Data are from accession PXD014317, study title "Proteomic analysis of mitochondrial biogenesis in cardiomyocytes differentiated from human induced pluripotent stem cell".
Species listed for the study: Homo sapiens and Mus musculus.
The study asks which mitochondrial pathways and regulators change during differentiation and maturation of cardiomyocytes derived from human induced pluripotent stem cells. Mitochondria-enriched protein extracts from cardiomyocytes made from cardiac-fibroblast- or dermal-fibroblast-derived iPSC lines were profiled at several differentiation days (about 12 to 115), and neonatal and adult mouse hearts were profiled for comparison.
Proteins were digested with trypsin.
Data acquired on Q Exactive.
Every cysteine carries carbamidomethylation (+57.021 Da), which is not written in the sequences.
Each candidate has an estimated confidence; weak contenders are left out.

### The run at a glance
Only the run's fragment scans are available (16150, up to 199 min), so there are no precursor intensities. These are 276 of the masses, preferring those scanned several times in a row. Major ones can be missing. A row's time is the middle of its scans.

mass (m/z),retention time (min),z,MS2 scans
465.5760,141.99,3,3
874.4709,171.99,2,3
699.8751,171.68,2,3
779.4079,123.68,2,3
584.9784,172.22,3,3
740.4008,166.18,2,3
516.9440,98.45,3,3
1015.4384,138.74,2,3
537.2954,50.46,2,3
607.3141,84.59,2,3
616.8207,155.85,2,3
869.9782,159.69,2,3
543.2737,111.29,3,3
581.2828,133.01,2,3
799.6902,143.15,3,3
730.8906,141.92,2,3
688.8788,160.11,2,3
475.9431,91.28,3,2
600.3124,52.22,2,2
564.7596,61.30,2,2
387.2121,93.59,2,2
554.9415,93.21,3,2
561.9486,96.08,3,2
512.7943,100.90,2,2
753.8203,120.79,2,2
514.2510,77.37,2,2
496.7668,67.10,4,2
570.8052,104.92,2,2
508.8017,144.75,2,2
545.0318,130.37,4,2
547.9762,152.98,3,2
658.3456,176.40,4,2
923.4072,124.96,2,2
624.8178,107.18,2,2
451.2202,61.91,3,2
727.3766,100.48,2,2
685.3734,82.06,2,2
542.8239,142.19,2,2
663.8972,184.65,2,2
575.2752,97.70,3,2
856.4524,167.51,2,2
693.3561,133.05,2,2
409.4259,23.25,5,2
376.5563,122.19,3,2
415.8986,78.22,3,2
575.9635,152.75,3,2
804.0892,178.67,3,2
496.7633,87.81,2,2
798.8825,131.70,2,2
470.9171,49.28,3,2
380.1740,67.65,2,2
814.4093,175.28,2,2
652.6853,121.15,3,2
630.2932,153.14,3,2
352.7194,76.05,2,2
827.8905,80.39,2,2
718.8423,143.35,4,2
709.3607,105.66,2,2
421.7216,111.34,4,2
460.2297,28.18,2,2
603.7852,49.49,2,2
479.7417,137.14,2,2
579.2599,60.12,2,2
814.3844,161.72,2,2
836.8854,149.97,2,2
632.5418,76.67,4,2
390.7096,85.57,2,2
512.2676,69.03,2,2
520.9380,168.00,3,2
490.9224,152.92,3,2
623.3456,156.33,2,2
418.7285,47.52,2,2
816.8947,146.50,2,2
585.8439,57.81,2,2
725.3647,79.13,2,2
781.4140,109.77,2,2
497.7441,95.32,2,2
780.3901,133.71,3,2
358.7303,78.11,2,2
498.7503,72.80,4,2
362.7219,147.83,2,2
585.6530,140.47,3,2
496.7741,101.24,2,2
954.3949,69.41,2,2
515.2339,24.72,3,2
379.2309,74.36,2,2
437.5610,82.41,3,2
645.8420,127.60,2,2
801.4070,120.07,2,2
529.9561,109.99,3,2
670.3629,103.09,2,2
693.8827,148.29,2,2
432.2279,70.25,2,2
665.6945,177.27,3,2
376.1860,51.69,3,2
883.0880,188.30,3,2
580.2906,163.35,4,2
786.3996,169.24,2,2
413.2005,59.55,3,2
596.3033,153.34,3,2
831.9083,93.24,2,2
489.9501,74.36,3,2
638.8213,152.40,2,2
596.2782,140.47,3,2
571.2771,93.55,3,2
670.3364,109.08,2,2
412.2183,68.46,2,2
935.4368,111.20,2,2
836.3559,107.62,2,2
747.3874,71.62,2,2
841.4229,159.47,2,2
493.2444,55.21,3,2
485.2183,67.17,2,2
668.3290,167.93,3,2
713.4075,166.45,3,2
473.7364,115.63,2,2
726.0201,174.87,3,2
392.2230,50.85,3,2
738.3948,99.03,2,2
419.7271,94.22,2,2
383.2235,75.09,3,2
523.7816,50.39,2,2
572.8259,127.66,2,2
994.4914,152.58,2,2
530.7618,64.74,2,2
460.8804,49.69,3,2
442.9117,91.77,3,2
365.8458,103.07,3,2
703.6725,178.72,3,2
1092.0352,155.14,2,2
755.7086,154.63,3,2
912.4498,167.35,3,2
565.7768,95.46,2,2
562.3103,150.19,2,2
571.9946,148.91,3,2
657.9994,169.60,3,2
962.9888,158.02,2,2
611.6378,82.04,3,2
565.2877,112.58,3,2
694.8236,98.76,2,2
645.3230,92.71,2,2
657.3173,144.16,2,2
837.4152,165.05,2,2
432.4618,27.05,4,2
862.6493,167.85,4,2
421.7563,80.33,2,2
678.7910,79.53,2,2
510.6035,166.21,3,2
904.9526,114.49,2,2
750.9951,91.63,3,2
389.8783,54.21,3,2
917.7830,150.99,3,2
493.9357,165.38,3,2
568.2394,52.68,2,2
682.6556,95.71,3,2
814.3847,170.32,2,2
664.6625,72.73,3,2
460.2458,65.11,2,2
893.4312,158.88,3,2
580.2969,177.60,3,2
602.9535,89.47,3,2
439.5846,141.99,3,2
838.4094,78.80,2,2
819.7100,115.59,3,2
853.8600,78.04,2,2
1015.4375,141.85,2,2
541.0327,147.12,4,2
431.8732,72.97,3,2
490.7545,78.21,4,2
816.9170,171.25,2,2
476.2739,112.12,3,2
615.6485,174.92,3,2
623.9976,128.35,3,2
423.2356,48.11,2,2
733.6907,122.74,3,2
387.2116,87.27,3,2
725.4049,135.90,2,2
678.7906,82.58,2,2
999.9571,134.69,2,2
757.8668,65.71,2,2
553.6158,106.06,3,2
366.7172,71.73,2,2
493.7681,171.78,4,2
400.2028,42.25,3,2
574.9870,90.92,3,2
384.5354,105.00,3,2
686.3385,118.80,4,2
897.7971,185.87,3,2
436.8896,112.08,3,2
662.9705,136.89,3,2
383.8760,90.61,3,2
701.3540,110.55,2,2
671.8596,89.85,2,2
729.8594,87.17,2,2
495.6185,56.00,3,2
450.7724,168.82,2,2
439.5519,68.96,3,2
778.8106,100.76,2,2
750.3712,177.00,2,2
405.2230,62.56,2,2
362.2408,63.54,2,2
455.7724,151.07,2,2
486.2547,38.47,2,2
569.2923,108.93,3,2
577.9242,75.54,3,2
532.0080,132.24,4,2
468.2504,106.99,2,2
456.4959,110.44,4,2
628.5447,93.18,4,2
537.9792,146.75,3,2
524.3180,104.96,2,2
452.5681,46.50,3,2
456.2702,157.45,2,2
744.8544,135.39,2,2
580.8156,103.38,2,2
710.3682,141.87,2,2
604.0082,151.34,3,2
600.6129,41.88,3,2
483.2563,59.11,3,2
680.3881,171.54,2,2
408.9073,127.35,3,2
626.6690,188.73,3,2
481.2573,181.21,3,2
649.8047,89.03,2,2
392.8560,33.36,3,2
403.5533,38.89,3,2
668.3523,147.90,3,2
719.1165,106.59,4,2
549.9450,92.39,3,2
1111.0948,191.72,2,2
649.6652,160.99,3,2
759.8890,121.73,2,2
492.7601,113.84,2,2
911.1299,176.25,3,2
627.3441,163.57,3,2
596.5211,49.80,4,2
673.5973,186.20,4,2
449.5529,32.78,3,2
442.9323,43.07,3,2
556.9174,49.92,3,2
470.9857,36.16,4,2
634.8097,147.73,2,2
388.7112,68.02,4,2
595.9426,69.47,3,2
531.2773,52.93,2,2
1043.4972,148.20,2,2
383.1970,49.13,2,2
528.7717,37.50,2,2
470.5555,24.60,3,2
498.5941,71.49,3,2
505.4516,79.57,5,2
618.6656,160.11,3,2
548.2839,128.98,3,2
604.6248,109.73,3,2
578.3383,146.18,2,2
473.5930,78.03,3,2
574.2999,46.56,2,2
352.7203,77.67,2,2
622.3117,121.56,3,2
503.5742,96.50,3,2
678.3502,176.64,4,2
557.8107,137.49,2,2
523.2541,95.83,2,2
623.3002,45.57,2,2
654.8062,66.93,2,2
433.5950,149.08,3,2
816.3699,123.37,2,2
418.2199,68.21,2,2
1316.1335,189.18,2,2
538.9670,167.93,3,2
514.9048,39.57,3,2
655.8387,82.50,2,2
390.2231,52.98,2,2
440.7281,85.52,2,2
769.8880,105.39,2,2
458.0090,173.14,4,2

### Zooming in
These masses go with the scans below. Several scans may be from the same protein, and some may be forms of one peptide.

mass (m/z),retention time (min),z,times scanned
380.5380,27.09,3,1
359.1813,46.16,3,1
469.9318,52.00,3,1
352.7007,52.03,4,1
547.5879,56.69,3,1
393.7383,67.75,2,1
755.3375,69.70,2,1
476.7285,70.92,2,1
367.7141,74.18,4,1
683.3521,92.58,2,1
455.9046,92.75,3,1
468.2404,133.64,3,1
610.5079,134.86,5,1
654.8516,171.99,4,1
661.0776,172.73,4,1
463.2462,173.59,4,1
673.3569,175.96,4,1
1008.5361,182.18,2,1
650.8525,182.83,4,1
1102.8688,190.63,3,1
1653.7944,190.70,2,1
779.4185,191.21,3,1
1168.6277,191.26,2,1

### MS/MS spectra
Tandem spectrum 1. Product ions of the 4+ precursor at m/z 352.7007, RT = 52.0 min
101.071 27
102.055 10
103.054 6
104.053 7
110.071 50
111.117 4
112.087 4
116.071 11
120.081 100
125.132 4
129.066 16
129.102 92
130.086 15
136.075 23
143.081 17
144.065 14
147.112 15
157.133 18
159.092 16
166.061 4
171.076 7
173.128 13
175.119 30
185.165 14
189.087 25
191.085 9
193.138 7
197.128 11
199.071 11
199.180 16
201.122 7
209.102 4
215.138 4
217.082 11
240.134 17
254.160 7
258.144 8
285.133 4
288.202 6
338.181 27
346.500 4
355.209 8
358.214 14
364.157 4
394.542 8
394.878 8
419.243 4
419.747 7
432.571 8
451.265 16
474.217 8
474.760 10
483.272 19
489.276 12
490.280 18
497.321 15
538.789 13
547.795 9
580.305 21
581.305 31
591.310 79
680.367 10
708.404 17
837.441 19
Best candidate: LLSEKEKEIYR
Conf.: firm
Annotation:
591.310 y9++
175.119 y1
338.181 y2
136.075 Imm-Y
580.305 y4
483.272 y7++
837.441 y6
708.404 y5
199.180 a2
451.265 y3
538.789 y8-H2O++
102.055 Imm-E
474.760 y7-NH3++
547.795 y8++
474.217 int SEKE
394.878 y9+++ isotope
394.542 y9+++
112.087 Imm-R-NH3

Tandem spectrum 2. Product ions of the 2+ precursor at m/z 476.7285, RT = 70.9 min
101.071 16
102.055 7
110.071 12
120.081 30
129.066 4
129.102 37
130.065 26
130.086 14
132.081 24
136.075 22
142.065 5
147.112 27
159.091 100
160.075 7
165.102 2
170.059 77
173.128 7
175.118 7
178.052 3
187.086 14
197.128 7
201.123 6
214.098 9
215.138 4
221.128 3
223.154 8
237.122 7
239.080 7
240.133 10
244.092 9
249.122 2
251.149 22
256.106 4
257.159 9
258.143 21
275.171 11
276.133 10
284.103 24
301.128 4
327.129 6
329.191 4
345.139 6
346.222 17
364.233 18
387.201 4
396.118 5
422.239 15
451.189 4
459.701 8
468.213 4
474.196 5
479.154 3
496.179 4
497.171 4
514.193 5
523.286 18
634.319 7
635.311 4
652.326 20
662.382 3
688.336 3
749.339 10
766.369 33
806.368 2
Best candidate: WNETFQK
Conf.: firm
Annotation:
159.091 Imm-W
129.102 y1-H2O
766.369 y6
120.081 Imm-F
147.112 y1
284.103 b2-NH3
258.143 y2-NH3
652.326 y5
523.286 y4
101.071 Imm-Q
422.239 y3
130.086 y1-NH3
275.171 y2
749.339 y6-NH3
276.133 int FQ
244.092 int NE
257.159 y2-H2O
102.055 Imm-E
634.319 y5-H2O
327.129 int NET-H2O
345.139 int NET
514.193 b4-NH3
301.128 b2
468.213 p-NH3++
221.128 int TF-CO
249.122 int TF

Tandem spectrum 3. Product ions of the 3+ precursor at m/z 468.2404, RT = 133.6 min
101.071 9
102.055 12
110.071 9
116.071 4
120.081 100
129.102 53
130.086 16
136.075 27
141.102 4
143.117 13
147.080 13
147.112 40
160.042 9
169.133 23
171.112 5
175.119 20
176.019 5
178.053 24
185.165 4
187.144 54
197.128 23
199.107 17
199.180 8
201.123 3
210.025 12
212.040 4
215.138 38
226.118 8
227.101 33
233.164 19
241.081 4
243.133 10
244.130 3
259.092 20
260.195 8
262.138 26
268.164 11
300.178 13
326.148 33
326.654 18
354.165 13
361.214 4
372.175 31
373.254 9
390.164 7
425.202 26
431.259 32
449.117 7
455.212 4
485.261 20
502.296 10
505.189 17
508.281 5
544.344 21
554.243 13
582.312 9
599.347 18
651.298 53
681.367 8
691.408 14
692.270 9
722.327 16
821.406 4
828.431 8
Best candidate: EEIIPVAPEYDK
Conf.: firm
Annotation:
129.102 y1-H2O
651.298 y5
147.112 y1
326.148 y5++
372.175 b3
136.075 Imm-Y
262.138 y2
425.202 y3
259.092 b2
485.261 b4
505.189 int PEYD
722.327 y6
130.086 y1-NH3
354.165 b3-H2O
554.243 y4
102.055 a1
268.164 int PVA
582.312 b5
390.164 int PEY
821.406 y7
241.081 b2-H2O
244.130 y2-H2O

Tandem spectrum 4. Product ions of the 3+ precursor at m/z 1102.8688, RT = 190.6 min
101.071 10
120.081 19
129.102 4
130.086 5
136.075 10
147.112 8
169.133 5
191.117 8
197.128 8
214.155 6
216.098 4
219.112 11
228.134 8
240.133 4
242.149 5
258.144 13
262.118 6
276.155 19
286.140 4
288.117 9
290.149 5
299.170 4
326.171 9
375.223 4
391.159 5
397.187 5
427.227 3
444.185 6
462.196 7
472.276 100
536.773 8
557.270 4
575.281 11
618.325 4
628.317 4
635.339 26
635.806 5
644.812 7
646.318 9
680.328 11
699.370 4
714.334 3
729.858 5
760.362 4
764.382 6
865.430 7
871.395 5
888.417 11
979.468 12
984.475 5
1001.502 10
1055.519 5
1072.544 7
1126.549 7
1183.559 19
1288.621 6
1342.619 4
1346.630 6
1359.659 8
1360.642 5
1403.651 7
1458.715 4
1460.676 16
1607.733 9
Best candidate: AFAGDIANQLATDAVQIFGGYGFNTEYPVEK
Conf.: firm
Annotation:
472.276 y4
635.339 y5
120.081 Imm-F
1183.559 y10
276.155 y2
1460.676 y13
258.144 y2-H2O
979.468 y8
575.281 b6
219.112 b2
888.417 b9
1001.502 b10
136.075 Imm-Y
101.071 Imm-Q
646.318 b7
326.171 int PVE
1607.733 y14
288.117 int ATD
191.117 a2
197.128 int PV
228.134 int VQ
147.112 y1
1359.659 b14
1072.544 b11
1403.651 y12
865.430 y7
462.196 b5
1126.549 y9
764.382 y6
1288.621 b13
444.185 b5-H2O
262.118 int FN
1346.630 y11
214.155 int QL-CO
290.149 b3
242.149 int QL
984.475 b10-NH3
130.086 y1-NH3
391.159 int FAGD
871.395 b9-NH3
1055.519 b11-NH3
169.133 int PV-CO
760.362 b8
375.223 y3
286.140 int GDI
129.102 y1-H2O
1342.619 b14-NH3
618.325 a7
557.270 b6-H2O
216.098 int NT
299.170 int IAN
1458.715 b15
427.227 int IANQ

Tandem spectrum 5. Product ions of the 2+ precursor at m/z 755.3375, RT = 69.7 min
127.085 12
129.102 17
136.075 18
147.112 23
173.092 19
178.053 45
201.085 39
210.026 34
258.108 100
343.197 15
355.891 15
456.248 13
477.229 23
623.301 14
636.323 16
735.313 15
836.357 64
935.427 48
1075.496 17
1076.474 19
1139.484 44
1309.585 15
Best candidate: AEGLGM(+15.99)VTEEGSGEK
Conf.: firm
Annotation:
258.108 b3
836.357 y8
935.427 y9
1139.484 y11
201.085 b2
147.112 y1
477.229 y5
173.092 a2
129.102 y1-H2O
1309.585 y13
735.313 y7

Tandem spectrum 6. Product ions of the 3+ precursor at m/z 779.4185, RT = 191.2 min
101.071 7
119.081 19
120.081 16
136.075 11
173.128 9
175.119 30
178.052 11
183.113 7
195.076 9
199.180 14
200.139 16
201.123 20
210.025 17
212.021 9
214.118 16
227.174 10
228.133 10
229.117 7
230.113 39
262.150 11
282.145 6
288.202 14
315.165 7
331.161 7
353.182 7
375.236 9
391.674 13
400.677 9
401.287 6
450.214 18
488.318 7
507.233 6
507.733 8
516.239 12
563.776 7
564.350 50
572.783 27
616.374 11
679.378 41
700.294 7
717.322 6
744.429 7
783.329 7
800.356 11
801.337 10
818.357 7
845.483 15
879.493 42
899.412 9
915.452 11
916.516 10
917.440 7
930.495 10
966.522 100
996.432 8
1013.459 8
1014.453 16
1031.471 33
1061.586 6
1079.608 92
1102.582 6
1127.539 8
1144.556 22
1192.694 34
Best candidate: TQTGNNTTVNIIISTVDYLLR
Conf.: firm
Annotation:
966.522 y8
1079.608 y9
564.350 y4
879.493 y7
679.378 y5
230.113 b2
1192.694 y10
1031.471 b10
175.119 y1
1144.556 b11
201.123 int TV
200.139 int NI-CO
214.118 int VN
1014.453 b10-NH3
288.202 y2
199.180 int II-CO
800.356 b8-H2O
136.075 Imm-Y
228.133 int NI
227.174 int II
801.337 b8-NH3
173.128 int TV-CO
899.412 b9-H2O
1127.539 b11-NH3
1013.459 b10-H2O
917.440 b9
700.294 b7-NH3
183.113 int TV-H2O
101.071 Imm-Q
315.165 int TVN
818.357 b8
331.161 b3
717.322 b7
401.287 y3
1061.586 y9-H2O

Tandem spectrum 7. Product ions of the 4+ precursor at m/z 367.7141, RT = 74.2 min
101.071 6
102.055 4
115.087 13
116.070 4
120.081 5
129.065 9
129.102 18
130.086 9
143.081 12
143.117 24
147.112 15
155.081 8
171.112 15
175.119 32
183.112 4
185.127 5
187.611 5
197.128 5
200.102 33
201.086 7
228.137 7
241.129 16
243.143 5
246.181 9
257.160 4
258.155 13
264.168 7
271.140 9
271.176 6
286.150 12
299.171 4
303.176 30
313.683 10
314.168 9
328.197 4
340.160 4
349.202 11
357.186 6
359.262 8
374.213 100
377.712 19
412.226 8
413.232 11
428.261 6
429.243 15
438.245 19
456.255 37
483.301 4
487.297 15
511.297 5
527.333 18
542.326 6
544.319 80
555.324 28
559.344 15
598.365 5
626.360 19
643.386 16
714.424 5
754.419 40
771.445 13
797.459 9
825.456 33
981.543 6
Best candidate: TRPTVAAGAVGLAQR
Conf.: firm
Annotation:
374.213 y3
544.319 y5
754.419 b8
456.255 b4
200.102 int AQ
825.456 b9
175.119 y1
303.176 y2
555.324 b5
143.117 int VA-CO
377.712 b8++
438.245 b4-H2O
626.360 b6
643.386 y6
241.129 b2-NH3
171.112 int VA
487.297 y4
115.087 int AA-CO
771.445 y8
258.155 b2
286.150 y2-NH3
143.081 int AA
349.202 b7++
413.232 b9++
313.683 b6++
797.459 a9
271.140 int AAGA
129.065 int AG
357.186 y3-NH3
101.071 Imm-Q
428.261 a4
981.543 b11
187.611 y3++
714.424 y7
185.127 int LA
598.365 a6
299.171 int VAAG
Apparently also in the isolation window: KQTALAELVK (3+), giving y1 147.112, y2 246.181, b2 257.160, y3 359.262, b4 429.243, b5 542.326, y5 559.344

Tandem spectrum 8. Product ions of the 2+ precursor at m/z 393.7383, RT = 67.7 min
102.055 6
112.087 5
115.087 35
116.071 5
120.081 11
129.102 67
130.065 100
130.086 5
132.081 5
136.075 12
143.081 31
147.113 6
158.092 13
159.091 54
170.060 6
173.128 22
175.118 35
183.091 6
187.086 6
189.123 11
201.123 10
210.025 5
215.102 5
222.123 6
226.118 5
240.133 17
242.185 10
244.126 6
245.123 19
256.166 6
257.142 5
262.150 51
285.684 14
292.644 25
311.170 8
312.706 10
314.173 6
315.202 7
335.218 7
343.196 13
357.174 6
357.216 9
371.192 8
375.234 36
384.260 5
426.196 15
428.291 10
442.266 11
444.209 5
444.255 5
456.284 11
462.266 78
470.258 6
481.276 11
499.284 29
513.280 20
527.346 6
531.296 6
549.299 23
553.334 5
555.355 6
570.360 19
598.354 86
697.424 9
Best candidate: AALKDVVA
Conf.: firm
Annotation:
598.354 b6
115.087 a2
143.081 b2
499.284 b5
570.360 a6
343.196 int KDV
456.284 int LKDV
481.276 b5-H2O
442.266 int KDVV
189.123 y2
697.424 b7
357.216 int LKD
256.166 b3
314.173 int DVV
384.260 b4
Apparently also in the isolation window: EKADWSSLSR (3+), giving y1 175.118, y2 262.150, y3 375.234, b4 444.209, y4 462.266, y5 549.299

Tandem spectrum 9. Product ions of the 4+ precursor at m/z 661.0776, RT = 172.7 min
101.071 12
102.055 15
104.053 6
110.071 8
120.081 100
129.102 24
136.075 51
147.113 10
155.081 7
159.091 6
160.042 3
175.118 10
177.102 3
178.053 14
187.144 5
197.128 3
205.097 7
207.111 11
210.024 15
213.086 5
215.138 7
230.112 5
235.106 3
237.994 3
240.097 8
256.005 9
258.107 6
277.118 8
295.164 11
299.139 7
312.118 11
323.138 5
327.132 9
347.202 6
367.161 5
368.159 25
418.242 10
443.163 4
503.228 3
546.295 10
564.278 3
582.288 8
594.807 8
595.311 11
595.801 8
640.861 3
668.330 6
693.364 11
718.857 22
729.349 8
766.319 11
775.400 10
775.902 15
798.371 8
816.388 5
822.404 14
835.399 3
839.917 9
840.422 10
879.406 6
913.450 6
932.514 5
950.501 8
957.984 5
Best candidate: QEPGLGFSFELTEQQKEFQATAR
Conf.: firm
Annotation:
120.081 Imm-F
718.857 y12++
102.055 Imm-E
775.902 y13++ isotope
822.404 y7
101.071 a1
595.311 y10-H2O++ isotope
693.364 y6
207.111 int FS-CO
775.400 y13++
840.422 y14++ isotope
175.118 y1
546.295 y5
418.242 y4
839.917 y14++
950.501 y8
240.097 b2-H2O
594.807 y10-H2O++
277.118 int FE
582.288 b6
729.349 b7
798.371 b8-H2O
215.138 int LT
155.081 int PG
205.097 int GF
258.107 b2
668.330 y11++
913.450 y15++
347.202 y3
816.388 b8
187.144 int LT-CO
230.112 a2
177.102 int GF-CO
564.278 b6-H2O
197.128 int LT-H2O
235.106 int FS

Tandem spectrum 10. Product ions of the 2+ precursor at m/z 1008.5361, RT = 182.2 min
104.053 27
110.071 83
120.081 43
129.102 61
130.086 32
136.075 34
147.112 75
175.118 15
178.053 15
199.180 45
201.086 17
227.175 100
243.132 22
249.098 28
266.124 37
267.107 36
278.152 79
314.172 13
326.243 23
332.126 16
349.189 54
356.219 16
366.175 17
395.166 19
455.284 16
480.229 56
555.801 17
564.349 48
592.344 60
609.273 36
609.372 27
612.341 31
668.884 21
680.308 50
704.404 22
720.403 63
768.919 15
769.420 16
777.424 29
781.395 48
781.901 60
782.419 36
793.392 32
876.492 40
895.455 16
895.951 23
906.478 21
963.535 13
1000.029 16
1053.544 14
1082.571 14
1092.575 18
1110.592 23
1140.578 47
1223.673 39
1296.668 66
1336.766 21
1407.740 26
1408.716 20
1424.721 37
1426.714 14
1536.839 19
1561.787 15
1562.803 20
Best candidate: LLVEHQGVSFLLAEMAMK
Conf.: firm
Annotation:
227.175 b2
110.071 Imm-H
278.152 y2
147.112 y1
1296.668 y12
720.403 b6
129.102 y1-H2O
781.901 y14++ isotope
592.344 b5
480.229 y4
349.189 y3
680.308 y6
781.395 y14++
564.349 a5
1140.578 y10
199.180 a2
120.081 Imm-F
876.492 b8
1223.673 b11
266.124 int HQ
1424.721 y13
267.107 int EH
609.273 y5
130.086 y1-NH3
793.392 y7
612.341 b11++
777.424 b7
249.098 int EH-H2O
104.053 Imm-M
326.243 b3
895.951 y16++ isotope
1110.592 b10
704.404 b13++
906.478 y8
668.884 b12++
1336.766 b12
1562.803 y14 isotope
1536.839 b14
395.166 int EHQ
1092.575 b10-H2O
555.801 b10++
366.175 int VEH
201.086 int AE
895.455 y16++
1000.029 p-NH3++
332.126 int AEM
769.420 b14++ isotope
455.284 b4
768.919 b14++
1561.787 y14
1053.544 y9
314.172 int LAE

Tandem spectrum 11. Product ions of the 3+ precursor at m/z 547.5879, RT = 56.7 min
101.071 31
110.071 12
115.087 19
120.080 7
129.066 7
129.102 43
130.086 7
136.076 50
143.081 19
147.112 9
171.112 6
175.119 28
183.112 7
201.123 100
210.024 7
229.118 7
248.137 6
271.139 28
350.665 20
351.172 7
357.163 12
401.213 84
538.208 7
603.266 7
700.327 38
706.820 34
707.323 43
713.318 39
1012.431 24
Best candidate: DLPNRTEDPSDPER
Conf.: good
Annotation:
201.123 a2
401.213 y3
707.323 y12++ isotope
713.318 int PNRTED
700.327 y6
706.820 y12++
175.119 y1
350.665 y6++
603.266 y5
229.118 b2

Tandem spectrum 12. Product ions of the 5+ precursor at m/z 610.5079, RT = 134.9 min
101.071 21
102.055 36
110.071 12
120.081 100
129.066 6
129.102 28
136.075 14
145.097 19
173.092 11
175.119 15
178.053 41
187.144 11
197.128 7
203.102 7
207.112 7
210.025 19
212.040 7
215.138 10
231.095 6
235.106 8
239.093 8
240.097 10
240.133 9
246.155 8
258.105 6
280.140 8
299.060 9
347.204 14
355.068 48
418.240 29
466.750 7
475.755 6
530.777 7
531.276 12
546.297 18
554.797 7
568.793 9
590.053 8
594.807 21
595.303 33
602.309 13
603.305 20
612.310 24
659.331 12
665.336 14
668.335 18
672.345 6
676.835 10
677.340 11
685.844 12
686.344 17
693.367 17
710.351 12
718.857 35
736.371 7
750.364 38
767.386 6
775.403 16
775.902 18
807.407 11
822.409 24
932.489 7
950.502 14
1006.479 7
Compared with scan 9, the neutral mass is about 407.22 Da heavier. Shared peaks include that scan's y4, y5, y6, y7, y8, y11++, y12++ and y13++. Shifted by that mass: that scan's b2 to 665.336 (b6 here).
Best candidate: AAHKQEPGLGFSFELTEQQKEFQATAR
Conf.: firm
Annotation:
120.081 Imm-F
750.364 b14++
102.055 Imm-E
718.857 y12++
595.303 y10-NH3++
418.240 y4
822.409 y7
612.310 b12++
101.071 Imm-Q
594.807 y10-H2O++
603.305 b12-H2O++
145.097 int AT-CO
775.902 y13++ isotope
546.297 y5
668.335 y11++
693.367 y6
686.344 b13++ isotope
775.403 y13++
175.119 y1
347.204 y3
950.502 y8
665.336 b6
110.071 Imm-H
531.276 y9-NH3++
685.844 b13++
659.331 y11-H2O++
710.351 y12-NH3++
677.340 b13-H2O++ isotope
187.144 int LT-CO
173.092 int AT
215.138 int LT
676.835 b13-H2O++
568.793 b11++
246.155 y2
280.140 b3
235.106 int FS
207.112 int FS-CO
203.102 int TE-CO
197.128 int LT-H2O
530.777 y9-H2O++
466.750 b9++
932.489 b9
231.095 int TE
475.755 y8++

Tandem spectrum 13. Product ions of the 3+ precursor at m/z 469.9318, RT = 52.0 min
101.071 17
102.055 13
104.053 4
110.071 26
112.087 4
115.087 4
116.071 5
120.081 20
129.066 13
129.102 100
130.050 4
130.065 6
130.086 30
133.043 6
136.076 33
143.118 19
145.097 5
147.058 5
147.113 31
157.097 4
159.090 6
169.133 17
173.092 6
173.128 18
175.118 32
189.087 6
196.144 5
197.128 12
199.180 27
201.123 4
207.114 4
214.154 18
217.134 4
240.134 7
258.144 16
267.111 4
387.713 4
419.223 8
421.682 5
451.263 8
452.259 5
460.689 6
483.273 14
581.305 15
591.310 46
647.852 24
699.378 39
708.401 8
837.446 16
Same neutral mass as scan 1, at another charge and at about the same time. Recurring here: that scan's y1, y3, y5, y6, y7++ and y9++.
Best candidate: LLSEKEKEIYR
Conf.: firm
Annotation:
591.310 y9++
136.076 Imm-Y
175.118 y1
199.180 a2
647.852 y10++
837.446 y6
483.273 y7++
102.055 Imm-E
419.223 y6++
451.263 y3
708.401 y5
112.087 Imm-R-NH3

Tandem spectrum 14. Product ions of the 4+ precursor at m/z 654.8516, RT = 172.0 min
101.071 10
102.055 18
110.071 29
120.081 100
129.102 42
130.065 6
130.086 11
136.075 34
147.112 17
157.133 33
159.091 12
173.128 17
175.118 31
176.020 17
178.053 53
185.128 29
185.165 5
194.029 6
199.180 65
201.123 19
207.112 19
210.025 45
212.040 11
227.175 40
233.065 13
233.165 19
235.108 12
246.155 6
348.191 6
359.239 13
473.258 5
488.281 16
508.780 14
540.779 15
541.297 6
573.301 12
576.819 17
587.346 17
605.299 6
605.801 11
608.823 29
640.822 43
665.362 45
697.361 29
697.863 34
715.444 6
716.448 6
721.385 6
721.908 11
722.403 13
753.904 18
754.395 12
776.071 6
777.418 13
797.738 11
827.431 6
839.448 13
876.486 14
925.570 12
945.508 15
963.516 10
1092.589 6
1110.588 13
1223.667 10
Against scan 10, the neutral mass is about 600.32 Da heavier. The peaks in common include scan 10's b2, b7, b8, b10 and b11.
Best candidate: LLVEHQGVSFLLAEM(+15.99)AM(+15.99)KVELAR
Conf.: firm
Annotation:
120.081 Imm-F
199.180 a2
665.362 y12-CH4SO++
640.822 y11++
227.175 b2
697.863 y12++ isotope
157.133 int LA-CO
175.118 y1
110.071 Imm-H
697.361 y12++
185.128 int LA
608.823 y11-CH4SO++
207.112 int SF-CO
102.055 Imm-E
753.904 y13++
587.346 y5
488.281 y4
540.779 y9++
945.508 b9-H2O
876.486 b8
508.780 y9-CH4SO++
359.239 y3
1110.588 b10
722.403 y13-CH4SO++ isotope
777.418 b7
573.301 y10-CH4SO++
235.108 int SF
721.908 y13-CH4SO++
963.516 b9
1223.667 b11
101.071 Imm-Q
605.299 y10++
1092.589 b10-H2O
348.191 int SFL
827.431 y14++
246.155 y2
715.444 y6
473.258 b9-H2O++

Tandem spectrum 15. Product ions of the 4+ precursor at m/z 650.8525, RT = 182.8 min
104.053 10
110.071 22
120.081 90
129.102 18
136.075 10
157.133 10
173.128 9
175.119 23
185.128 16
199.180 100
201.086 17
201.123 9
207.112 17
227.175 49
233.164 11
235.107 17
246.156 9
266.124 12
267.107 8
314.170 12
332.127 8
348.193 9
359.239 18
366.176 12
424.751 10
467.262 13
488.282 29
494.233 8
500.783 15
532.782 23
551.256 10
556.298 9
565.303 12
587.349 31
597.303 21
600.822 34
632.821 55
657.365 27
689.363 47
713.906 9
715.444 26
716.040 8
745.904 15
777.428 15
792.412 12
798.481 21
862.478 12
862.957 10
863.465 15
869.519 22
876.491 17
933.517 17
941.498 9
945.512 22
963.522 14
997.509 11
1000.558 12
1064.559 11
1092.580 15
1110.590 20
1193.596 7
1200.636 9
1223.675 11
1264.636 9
Against scan 14, this peptide measures about 16.00 Da lighter. Shared peaks include scan 14's b10, b11, y1, y2, y3, y4, y5 and y6. Shifted by that mass, divided by the ion's charge: scan 14's y9++ to 532.782, y10++ to 597.303, y11++ to 632.821, y12++ to 689.363, y13++ to 745.904.
Best candidate: LLVEHQGVSFLLAEMAM(+15.99)KVELAR
Conf.: firm
Annotation:
199.180 a2
120.081 Imm-F
632.821 y11++
227.175 b2
689.363 y12++
600.822 y11-CH4SO++
587.349 y5
488.282 y4
657.365 y12-CH4SO++
715.444 y6
532.782 y9++
175.119 y1
869.519 y8-CH4SO
945.512 b9-H2O
110.071 Imm-H
798.481 y7-CH4SO
597.303 y10++
1110.590 b10
359.239 y3
207.112 int SF-CO
201.086 int AE
876.491 b8
933.517 y8
235.107 int SF
185.128 int LA
863.465 y15++ isotope
745.904 y13++
1092.580 b10-H2O
777.428 b7
500.783 y9-CH4SO++
963.522 b9
467.262 y8++
565.303 y10-CH4SO++
1000.558 y9-CH4SO
314.170 int LAE
366.176 int VEH
266.124 int HQ
862.478 y7
1223.675 b11
1064.559 y9
157.133 int LA-CO
104.053 Imm-M
862.957 y15++
348.193 int SFL
713.906 y13-CH4SO++
246.156 y2
1200.636 y11-CH4SO
1264.636 y11
267.107 int EH
716.040 y19+++
332.127 int AEM
494.233 int VEHQ
1193.596 y10

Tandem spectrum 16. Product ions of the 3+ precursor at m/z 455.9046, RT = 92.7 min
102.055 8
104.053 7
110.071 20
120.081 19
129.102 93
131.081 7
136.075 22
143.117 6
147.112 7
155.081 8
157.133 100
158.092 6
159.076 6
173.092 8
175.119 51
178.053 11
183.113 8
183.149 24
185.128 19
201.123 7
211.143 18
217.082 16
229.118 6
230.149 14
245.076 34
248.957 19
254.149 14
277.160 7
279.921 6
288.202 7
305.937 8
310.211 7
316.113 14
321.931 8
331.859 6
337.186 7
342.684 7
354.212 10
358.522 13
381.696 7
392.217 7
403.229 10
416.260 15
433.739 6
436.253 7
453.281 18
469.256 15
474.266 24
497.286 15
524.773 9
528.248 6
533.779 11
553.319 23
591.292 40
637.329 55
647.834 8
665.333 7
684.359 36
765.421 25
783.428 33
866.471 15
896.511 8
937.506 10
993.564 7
Best candidate: ALDEATKYALDR
Conf.: firm
Annotation:
157.133 a2
637.329 y5
175.119 y1
591.292 y10++
765.421 y6
474.266 y4
136.075 Imm-Y
185.128 b2
866.471 y7
469.256 y8++
316.113 int DEA
533.779 y9++
403.229 y3
937.506 y8
524.773 y9-H2O++
647.834 y11++
102.055 Imm-E
433.739 y7++
158.092 y1-NH3
Apparently also in the isolation window: KAPGVM(+15.99)DNPLVMHQLR (4+), giving y2 288.202, b4 354.212, y3 416.260, b5 453.281, y4 553.319, y5 684.359, y6 783.428, y7 896.511, y8 993.564

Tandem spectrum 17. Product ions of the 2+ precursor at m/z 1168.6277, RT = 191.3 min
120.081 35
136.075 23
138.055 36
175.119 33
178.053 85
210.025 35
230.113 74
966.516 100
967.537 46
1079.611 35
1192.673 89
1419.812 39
The same neutral mass as scan 6, in a different charge state and at about the same time. The peaks in common include that scan's b2, y1, y8, y9 and y10.
Best candidate: TQTGNNTTVNIIISTVDYLLR
Conf.: good
Annotation:
966.516 y8
1192.673 y10
230.113 b2
1419.812 y12
1079.611 y9
175.119 y1
136.075 Imm-Y

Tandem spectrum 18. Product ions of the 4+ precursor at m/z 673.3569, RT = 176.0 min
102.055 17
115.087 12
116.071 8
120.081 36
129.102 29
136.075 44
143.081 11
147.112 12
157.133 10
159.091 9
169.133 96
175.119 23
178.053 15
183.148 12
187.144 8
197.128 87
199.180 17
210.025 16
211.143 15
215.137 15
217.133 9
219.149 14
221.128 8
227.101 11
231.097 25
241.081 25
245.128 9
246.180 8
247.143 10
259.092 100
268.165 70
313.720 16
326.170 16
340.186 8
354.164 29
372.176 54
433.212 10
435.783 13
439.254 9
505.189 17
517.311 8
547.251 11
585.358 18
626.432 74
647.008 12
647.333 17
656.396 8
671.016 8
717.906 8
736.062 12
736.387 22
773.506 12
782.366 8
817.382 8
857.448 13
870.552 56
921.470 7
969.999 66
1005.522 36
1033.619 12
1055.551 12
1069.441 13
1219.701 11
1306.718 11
Compared with scan 3, this peptide measures about 1287.70 Da heavier. The peaks in common include that scan's b2 and b3. Moved by the same mass, divided by the ion's charge: scan 3's y5++ to 969.999 (y16++ here).
Best candidate: EEIIPVAPEYDKSGEYPFPLIKR
Conf.: firm
Annotation:
259.092 b2
169.133 int PV-CO
197.128 int PV
626.432 y5
268.165 int PVA
969.999 y16++
870.552 y7
372.176 b3
136.075 Imm-Y
1005.522 y17++
120.081 Imm-F
354.164 b3-H2O
231.097 a2
241.081 b2-H2O
175.119 y1
102.055 a1
505.189 int PEYD
313.720 y5++
211.143 int IP
435.783 y7++
183.148 int IP-CO
773.506 y6
1033.619 y8
647.008 y16+++
736.062 y19+++
227.101 int PE
1306.718 y11
245.128 int PF
217.133 int PF-CO
517.311 y8++
717.906 y12++
921.470 y15++

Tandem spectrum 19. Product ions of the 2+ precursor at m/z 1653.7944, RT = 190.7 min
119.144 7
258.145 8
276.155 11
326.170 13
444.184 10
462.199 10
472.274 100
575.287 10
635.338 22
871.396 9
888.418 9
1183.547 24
The same neutral mass as scan 4, in a different charge state and at about the same time. Recurring here: scan 4's b5, b6, b9, y2, y4, y5 and y10.
Best candidate: AFAGDIANQLATDAVQIFGGYGFNTEYPVEK
Conf.: tentative
Annotation:
472.274 y4
1183.547 y10
635.338 y5
326.170 int PVE
276.155 y2
575.287 b6
444.184 b5-H2O
462.199 b5
888.418 b9
871.396 b9-NH3
258.145 y2-H2O

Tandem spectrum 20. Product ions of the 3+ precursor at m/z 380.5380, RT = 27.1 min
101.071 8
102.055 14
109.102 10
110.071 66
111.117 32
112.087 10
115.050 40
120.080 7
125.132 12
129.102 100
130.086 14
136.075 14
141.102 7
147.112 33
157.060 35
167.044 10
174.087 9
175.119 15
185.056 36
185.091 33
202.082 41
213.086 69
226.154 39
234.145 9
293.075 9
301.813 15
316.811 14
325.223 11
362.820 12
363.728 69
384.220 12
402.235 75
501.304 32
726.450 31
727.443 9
Best candidate: SNPDPKVPASK
Conf.: firm
Annotation:
129.102 y1-H2O
402.235 y4
363.728 y7++
202.082 b2
185.056 b2-NH3
147.112 y1
501.304 y5
726.450 y7
130.086 y1-NH3
384.220 y4-H2O
325.223 int PKV
234.145 y2
174.087 a2

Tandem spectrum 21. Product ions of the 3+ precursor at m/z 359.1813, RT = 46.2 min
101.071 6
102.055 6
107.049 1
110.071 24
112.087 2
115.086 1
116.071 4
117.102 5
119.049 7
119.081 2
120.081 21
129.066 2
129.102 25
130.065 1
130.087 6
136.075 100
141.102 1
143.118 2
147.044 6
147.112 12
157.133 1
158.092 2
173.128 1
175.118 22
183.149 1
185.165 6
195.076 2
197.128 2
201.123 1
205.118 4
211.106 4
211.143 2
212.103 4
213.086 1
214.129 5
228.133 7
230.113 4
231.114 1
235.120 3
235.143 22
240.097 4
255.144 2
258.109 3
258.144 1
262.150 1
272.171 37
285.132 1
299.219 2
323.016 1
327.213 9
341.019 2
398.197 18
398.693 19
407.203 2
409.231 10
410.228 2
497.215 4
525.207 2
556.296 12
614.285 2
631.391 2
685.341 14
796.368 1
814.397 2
Best candidate: YVQEFHPR
Conf.: firm
Annotation:
136.075 Imm-Y
272.171 y2
110.071 Imm-H
235.143 a2
175.118 y1
120.081 Imm-F
398.693 y6-NH3++
398.197 y6-H2O++
685.341 y5
556.296 y4
409.231 y3
228.133 int VQ
101.071 Imm-Q
102.055 Imm-E
230.113 int QE-CO
240.097 int QE-H2O
205.118 y3++
258.109 int QE
235.120 int HP
112.087 Imm-R-NH3
158.092 y1-NH3
407.203 y6++
255.144 y2-NH3
231.114 int QE-CO isotope
285.132 int FH
796.368 y6-NH3

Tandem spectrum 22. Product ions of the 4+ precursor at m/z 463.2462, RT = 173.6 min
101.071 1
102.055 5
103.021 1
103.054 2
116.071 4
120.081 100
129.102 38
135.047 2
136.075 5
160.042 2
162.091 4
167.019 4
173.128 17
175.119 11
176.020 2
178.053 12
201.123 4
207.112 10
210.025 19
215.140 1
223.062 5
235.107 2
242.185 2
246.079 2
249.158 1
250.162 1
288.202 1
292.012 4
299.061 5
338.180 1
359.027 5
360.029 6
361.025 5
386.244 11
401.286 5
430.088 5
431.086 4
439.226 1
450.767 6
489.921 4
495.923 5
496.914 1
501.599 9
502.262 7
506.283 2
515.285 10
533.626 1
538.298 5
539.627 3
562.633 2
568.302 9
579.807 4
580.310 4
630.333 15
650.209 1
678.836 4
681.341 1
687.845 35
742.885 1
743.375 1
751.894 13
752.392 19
Best candidate: FSLKDTEEEVRDIIR
Conf.: firm
Annotation:
120.081 Imm-F
687.845 y11++
752.392 y12++ isotope
173.128 int SL-CO
630.333 y10++
751.894 y12++
386.244 y6++
175.119 y1
207.112 a2
515.285 y8++
568.302 y14+++
501.599 y12+++
450.767 y7++
401.286 y3
102.055 Imm-E
678.836 y11-H2O++
580.310 y9++ isotope
579.807 y9++
201.123 int SL
235.107 b2
506.283 y8-H2O++
242.185 int LK
288.202 y2
743.375 y12-NH3++
742.885 y12-H2O++

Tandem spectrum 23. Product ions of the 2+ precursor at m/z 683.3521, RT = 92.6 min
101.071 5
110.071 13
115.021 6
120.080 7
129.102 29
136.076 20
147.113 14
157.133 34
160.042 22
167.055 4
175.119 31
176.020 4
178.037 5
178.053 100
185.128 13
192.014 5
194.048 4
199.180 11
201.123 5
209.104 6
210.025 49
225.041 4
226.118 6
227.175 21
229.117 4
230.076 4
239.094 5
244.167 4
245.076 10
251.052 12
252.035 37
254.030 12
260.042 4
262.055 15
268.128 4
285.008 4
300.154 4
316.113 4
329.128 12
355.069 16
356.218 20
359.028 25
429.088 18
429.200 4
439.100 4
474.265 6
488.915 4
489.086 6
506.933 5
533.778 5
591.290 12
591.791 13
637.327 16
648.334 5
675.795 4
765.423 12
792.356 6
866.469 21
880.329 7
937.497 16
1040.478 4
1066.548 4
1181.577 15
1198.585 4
The same neutral mass as scan 16, in a different charge state and at about the same time. Shared peaks include scan 16's y1, y4, y5, y6, y7, y8, y9++ and y10++.
Best candidate: ALDEATKYALDR
Conf.: firm
Annotation:
157.133 a2
175.119 y1
866.469 y7
136.076 Imm-Y
637.327 y5
937.497 y8
1181.577 y10
185.128 b2
591.791 y10++ isotope
765.423 y6
591.290 y10++
474.265 y4
533.778 y9++
429.200 b4
316.113 int DEA
300.154 b3
1066.548 y9

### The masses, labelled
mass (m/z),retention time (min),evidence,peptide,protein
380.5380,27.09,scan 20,SNPDPKVPASK,Acadm
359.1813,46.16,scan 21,YVQEFHPR,Sco2
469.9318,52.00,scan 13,LLSEKEKEIYR,Ryr2
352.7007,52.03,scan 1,LLSEKEKEIYR,Ryr2
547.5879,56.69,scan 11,DLPNRTEDPSDPER,Ryr2
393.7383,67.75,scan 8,AALKDVVA,Sdr39u1 (or a close relative)
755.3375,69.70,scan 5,AEGLGM(+15.99)VTEEGSGEK,Ryr2
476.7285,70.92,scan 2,WNETFQK,Sdr39u1
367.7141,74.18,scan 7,TRPTVAAGAVGLAQR,Acadm
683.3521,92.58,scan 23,ALDEATKYALDR,Acadm
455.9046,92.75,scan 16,ALDEATKYALDR,Acadm
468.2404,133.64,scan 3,EEIIPVAPEYDK,Acadm
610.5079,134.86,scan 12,AAHKQEPGLGFSFELTEQQKEFQATAR,Acadm
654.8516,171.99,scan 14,LLVEHQGVSFLLAEM(+15.99)AM(+15.99)KVELAR,Acadm
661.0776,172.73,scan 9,QEPGLGFSFELTEQQKEFQATAR,Acadm
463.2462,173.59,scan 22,FSLKDTEEEVRDIIR,Ryr2
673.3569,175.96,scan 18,EEIIPVAPEYDKSGEYPFPLIKR,Acadm
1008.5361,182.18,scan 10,LLVEHQGVSFLLAEMAMK,Acadm
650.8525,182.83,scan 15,LLVEHQGVSFLLAEMAM(+15.99)KVELAR,Acadm
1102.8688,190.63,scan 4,AFAGDIANQLATDAVQIFGGYGFNTEYPVEK,Acadm
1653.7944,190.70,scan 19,AFAGDIANQLATDAVQIFGGYGFNTEYPVEK (uncertain),"Acadm, if the peptide is right"
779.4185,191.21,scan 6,TQTGNNTTVNIIISTVDYLLR,Ryr2
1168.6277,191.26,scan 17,TQTGNNTTVNIIISTVDYLLR,Ryr2

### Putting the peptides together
- Scans 1, 5, 6, 11, 13, 17 and 22: 5 peptides of Ryanodine receptor 2 (Ryr2, E9Q401). These scans cover residues 2761-2771, 3495-3509, 3532-3545, 3813-3827 and 3859-3879 of its 4966 residues.
- Scans 2 and 8: 2 peptides of Epimerase family protein SDR39U1 (Sdr39u1, Q5M8N4). These scans cover residues 70-76 and 286-293 of its 293 residues. 1 of the peptides could also come from a close relative.
- Scans 3, 4, 7, 9, 10, 12, 14, 15, 16, 18, 20 and 23: 10 peptides of Medium-chain specific acyl-CoA dehydrogenase, mitochondrial (Acadm, P45952). These scans cover residues 27-53, 58-80, 207-217, 280-306, 312-334 and 359-389 of its 421 residues. Scan 19 may belong here too.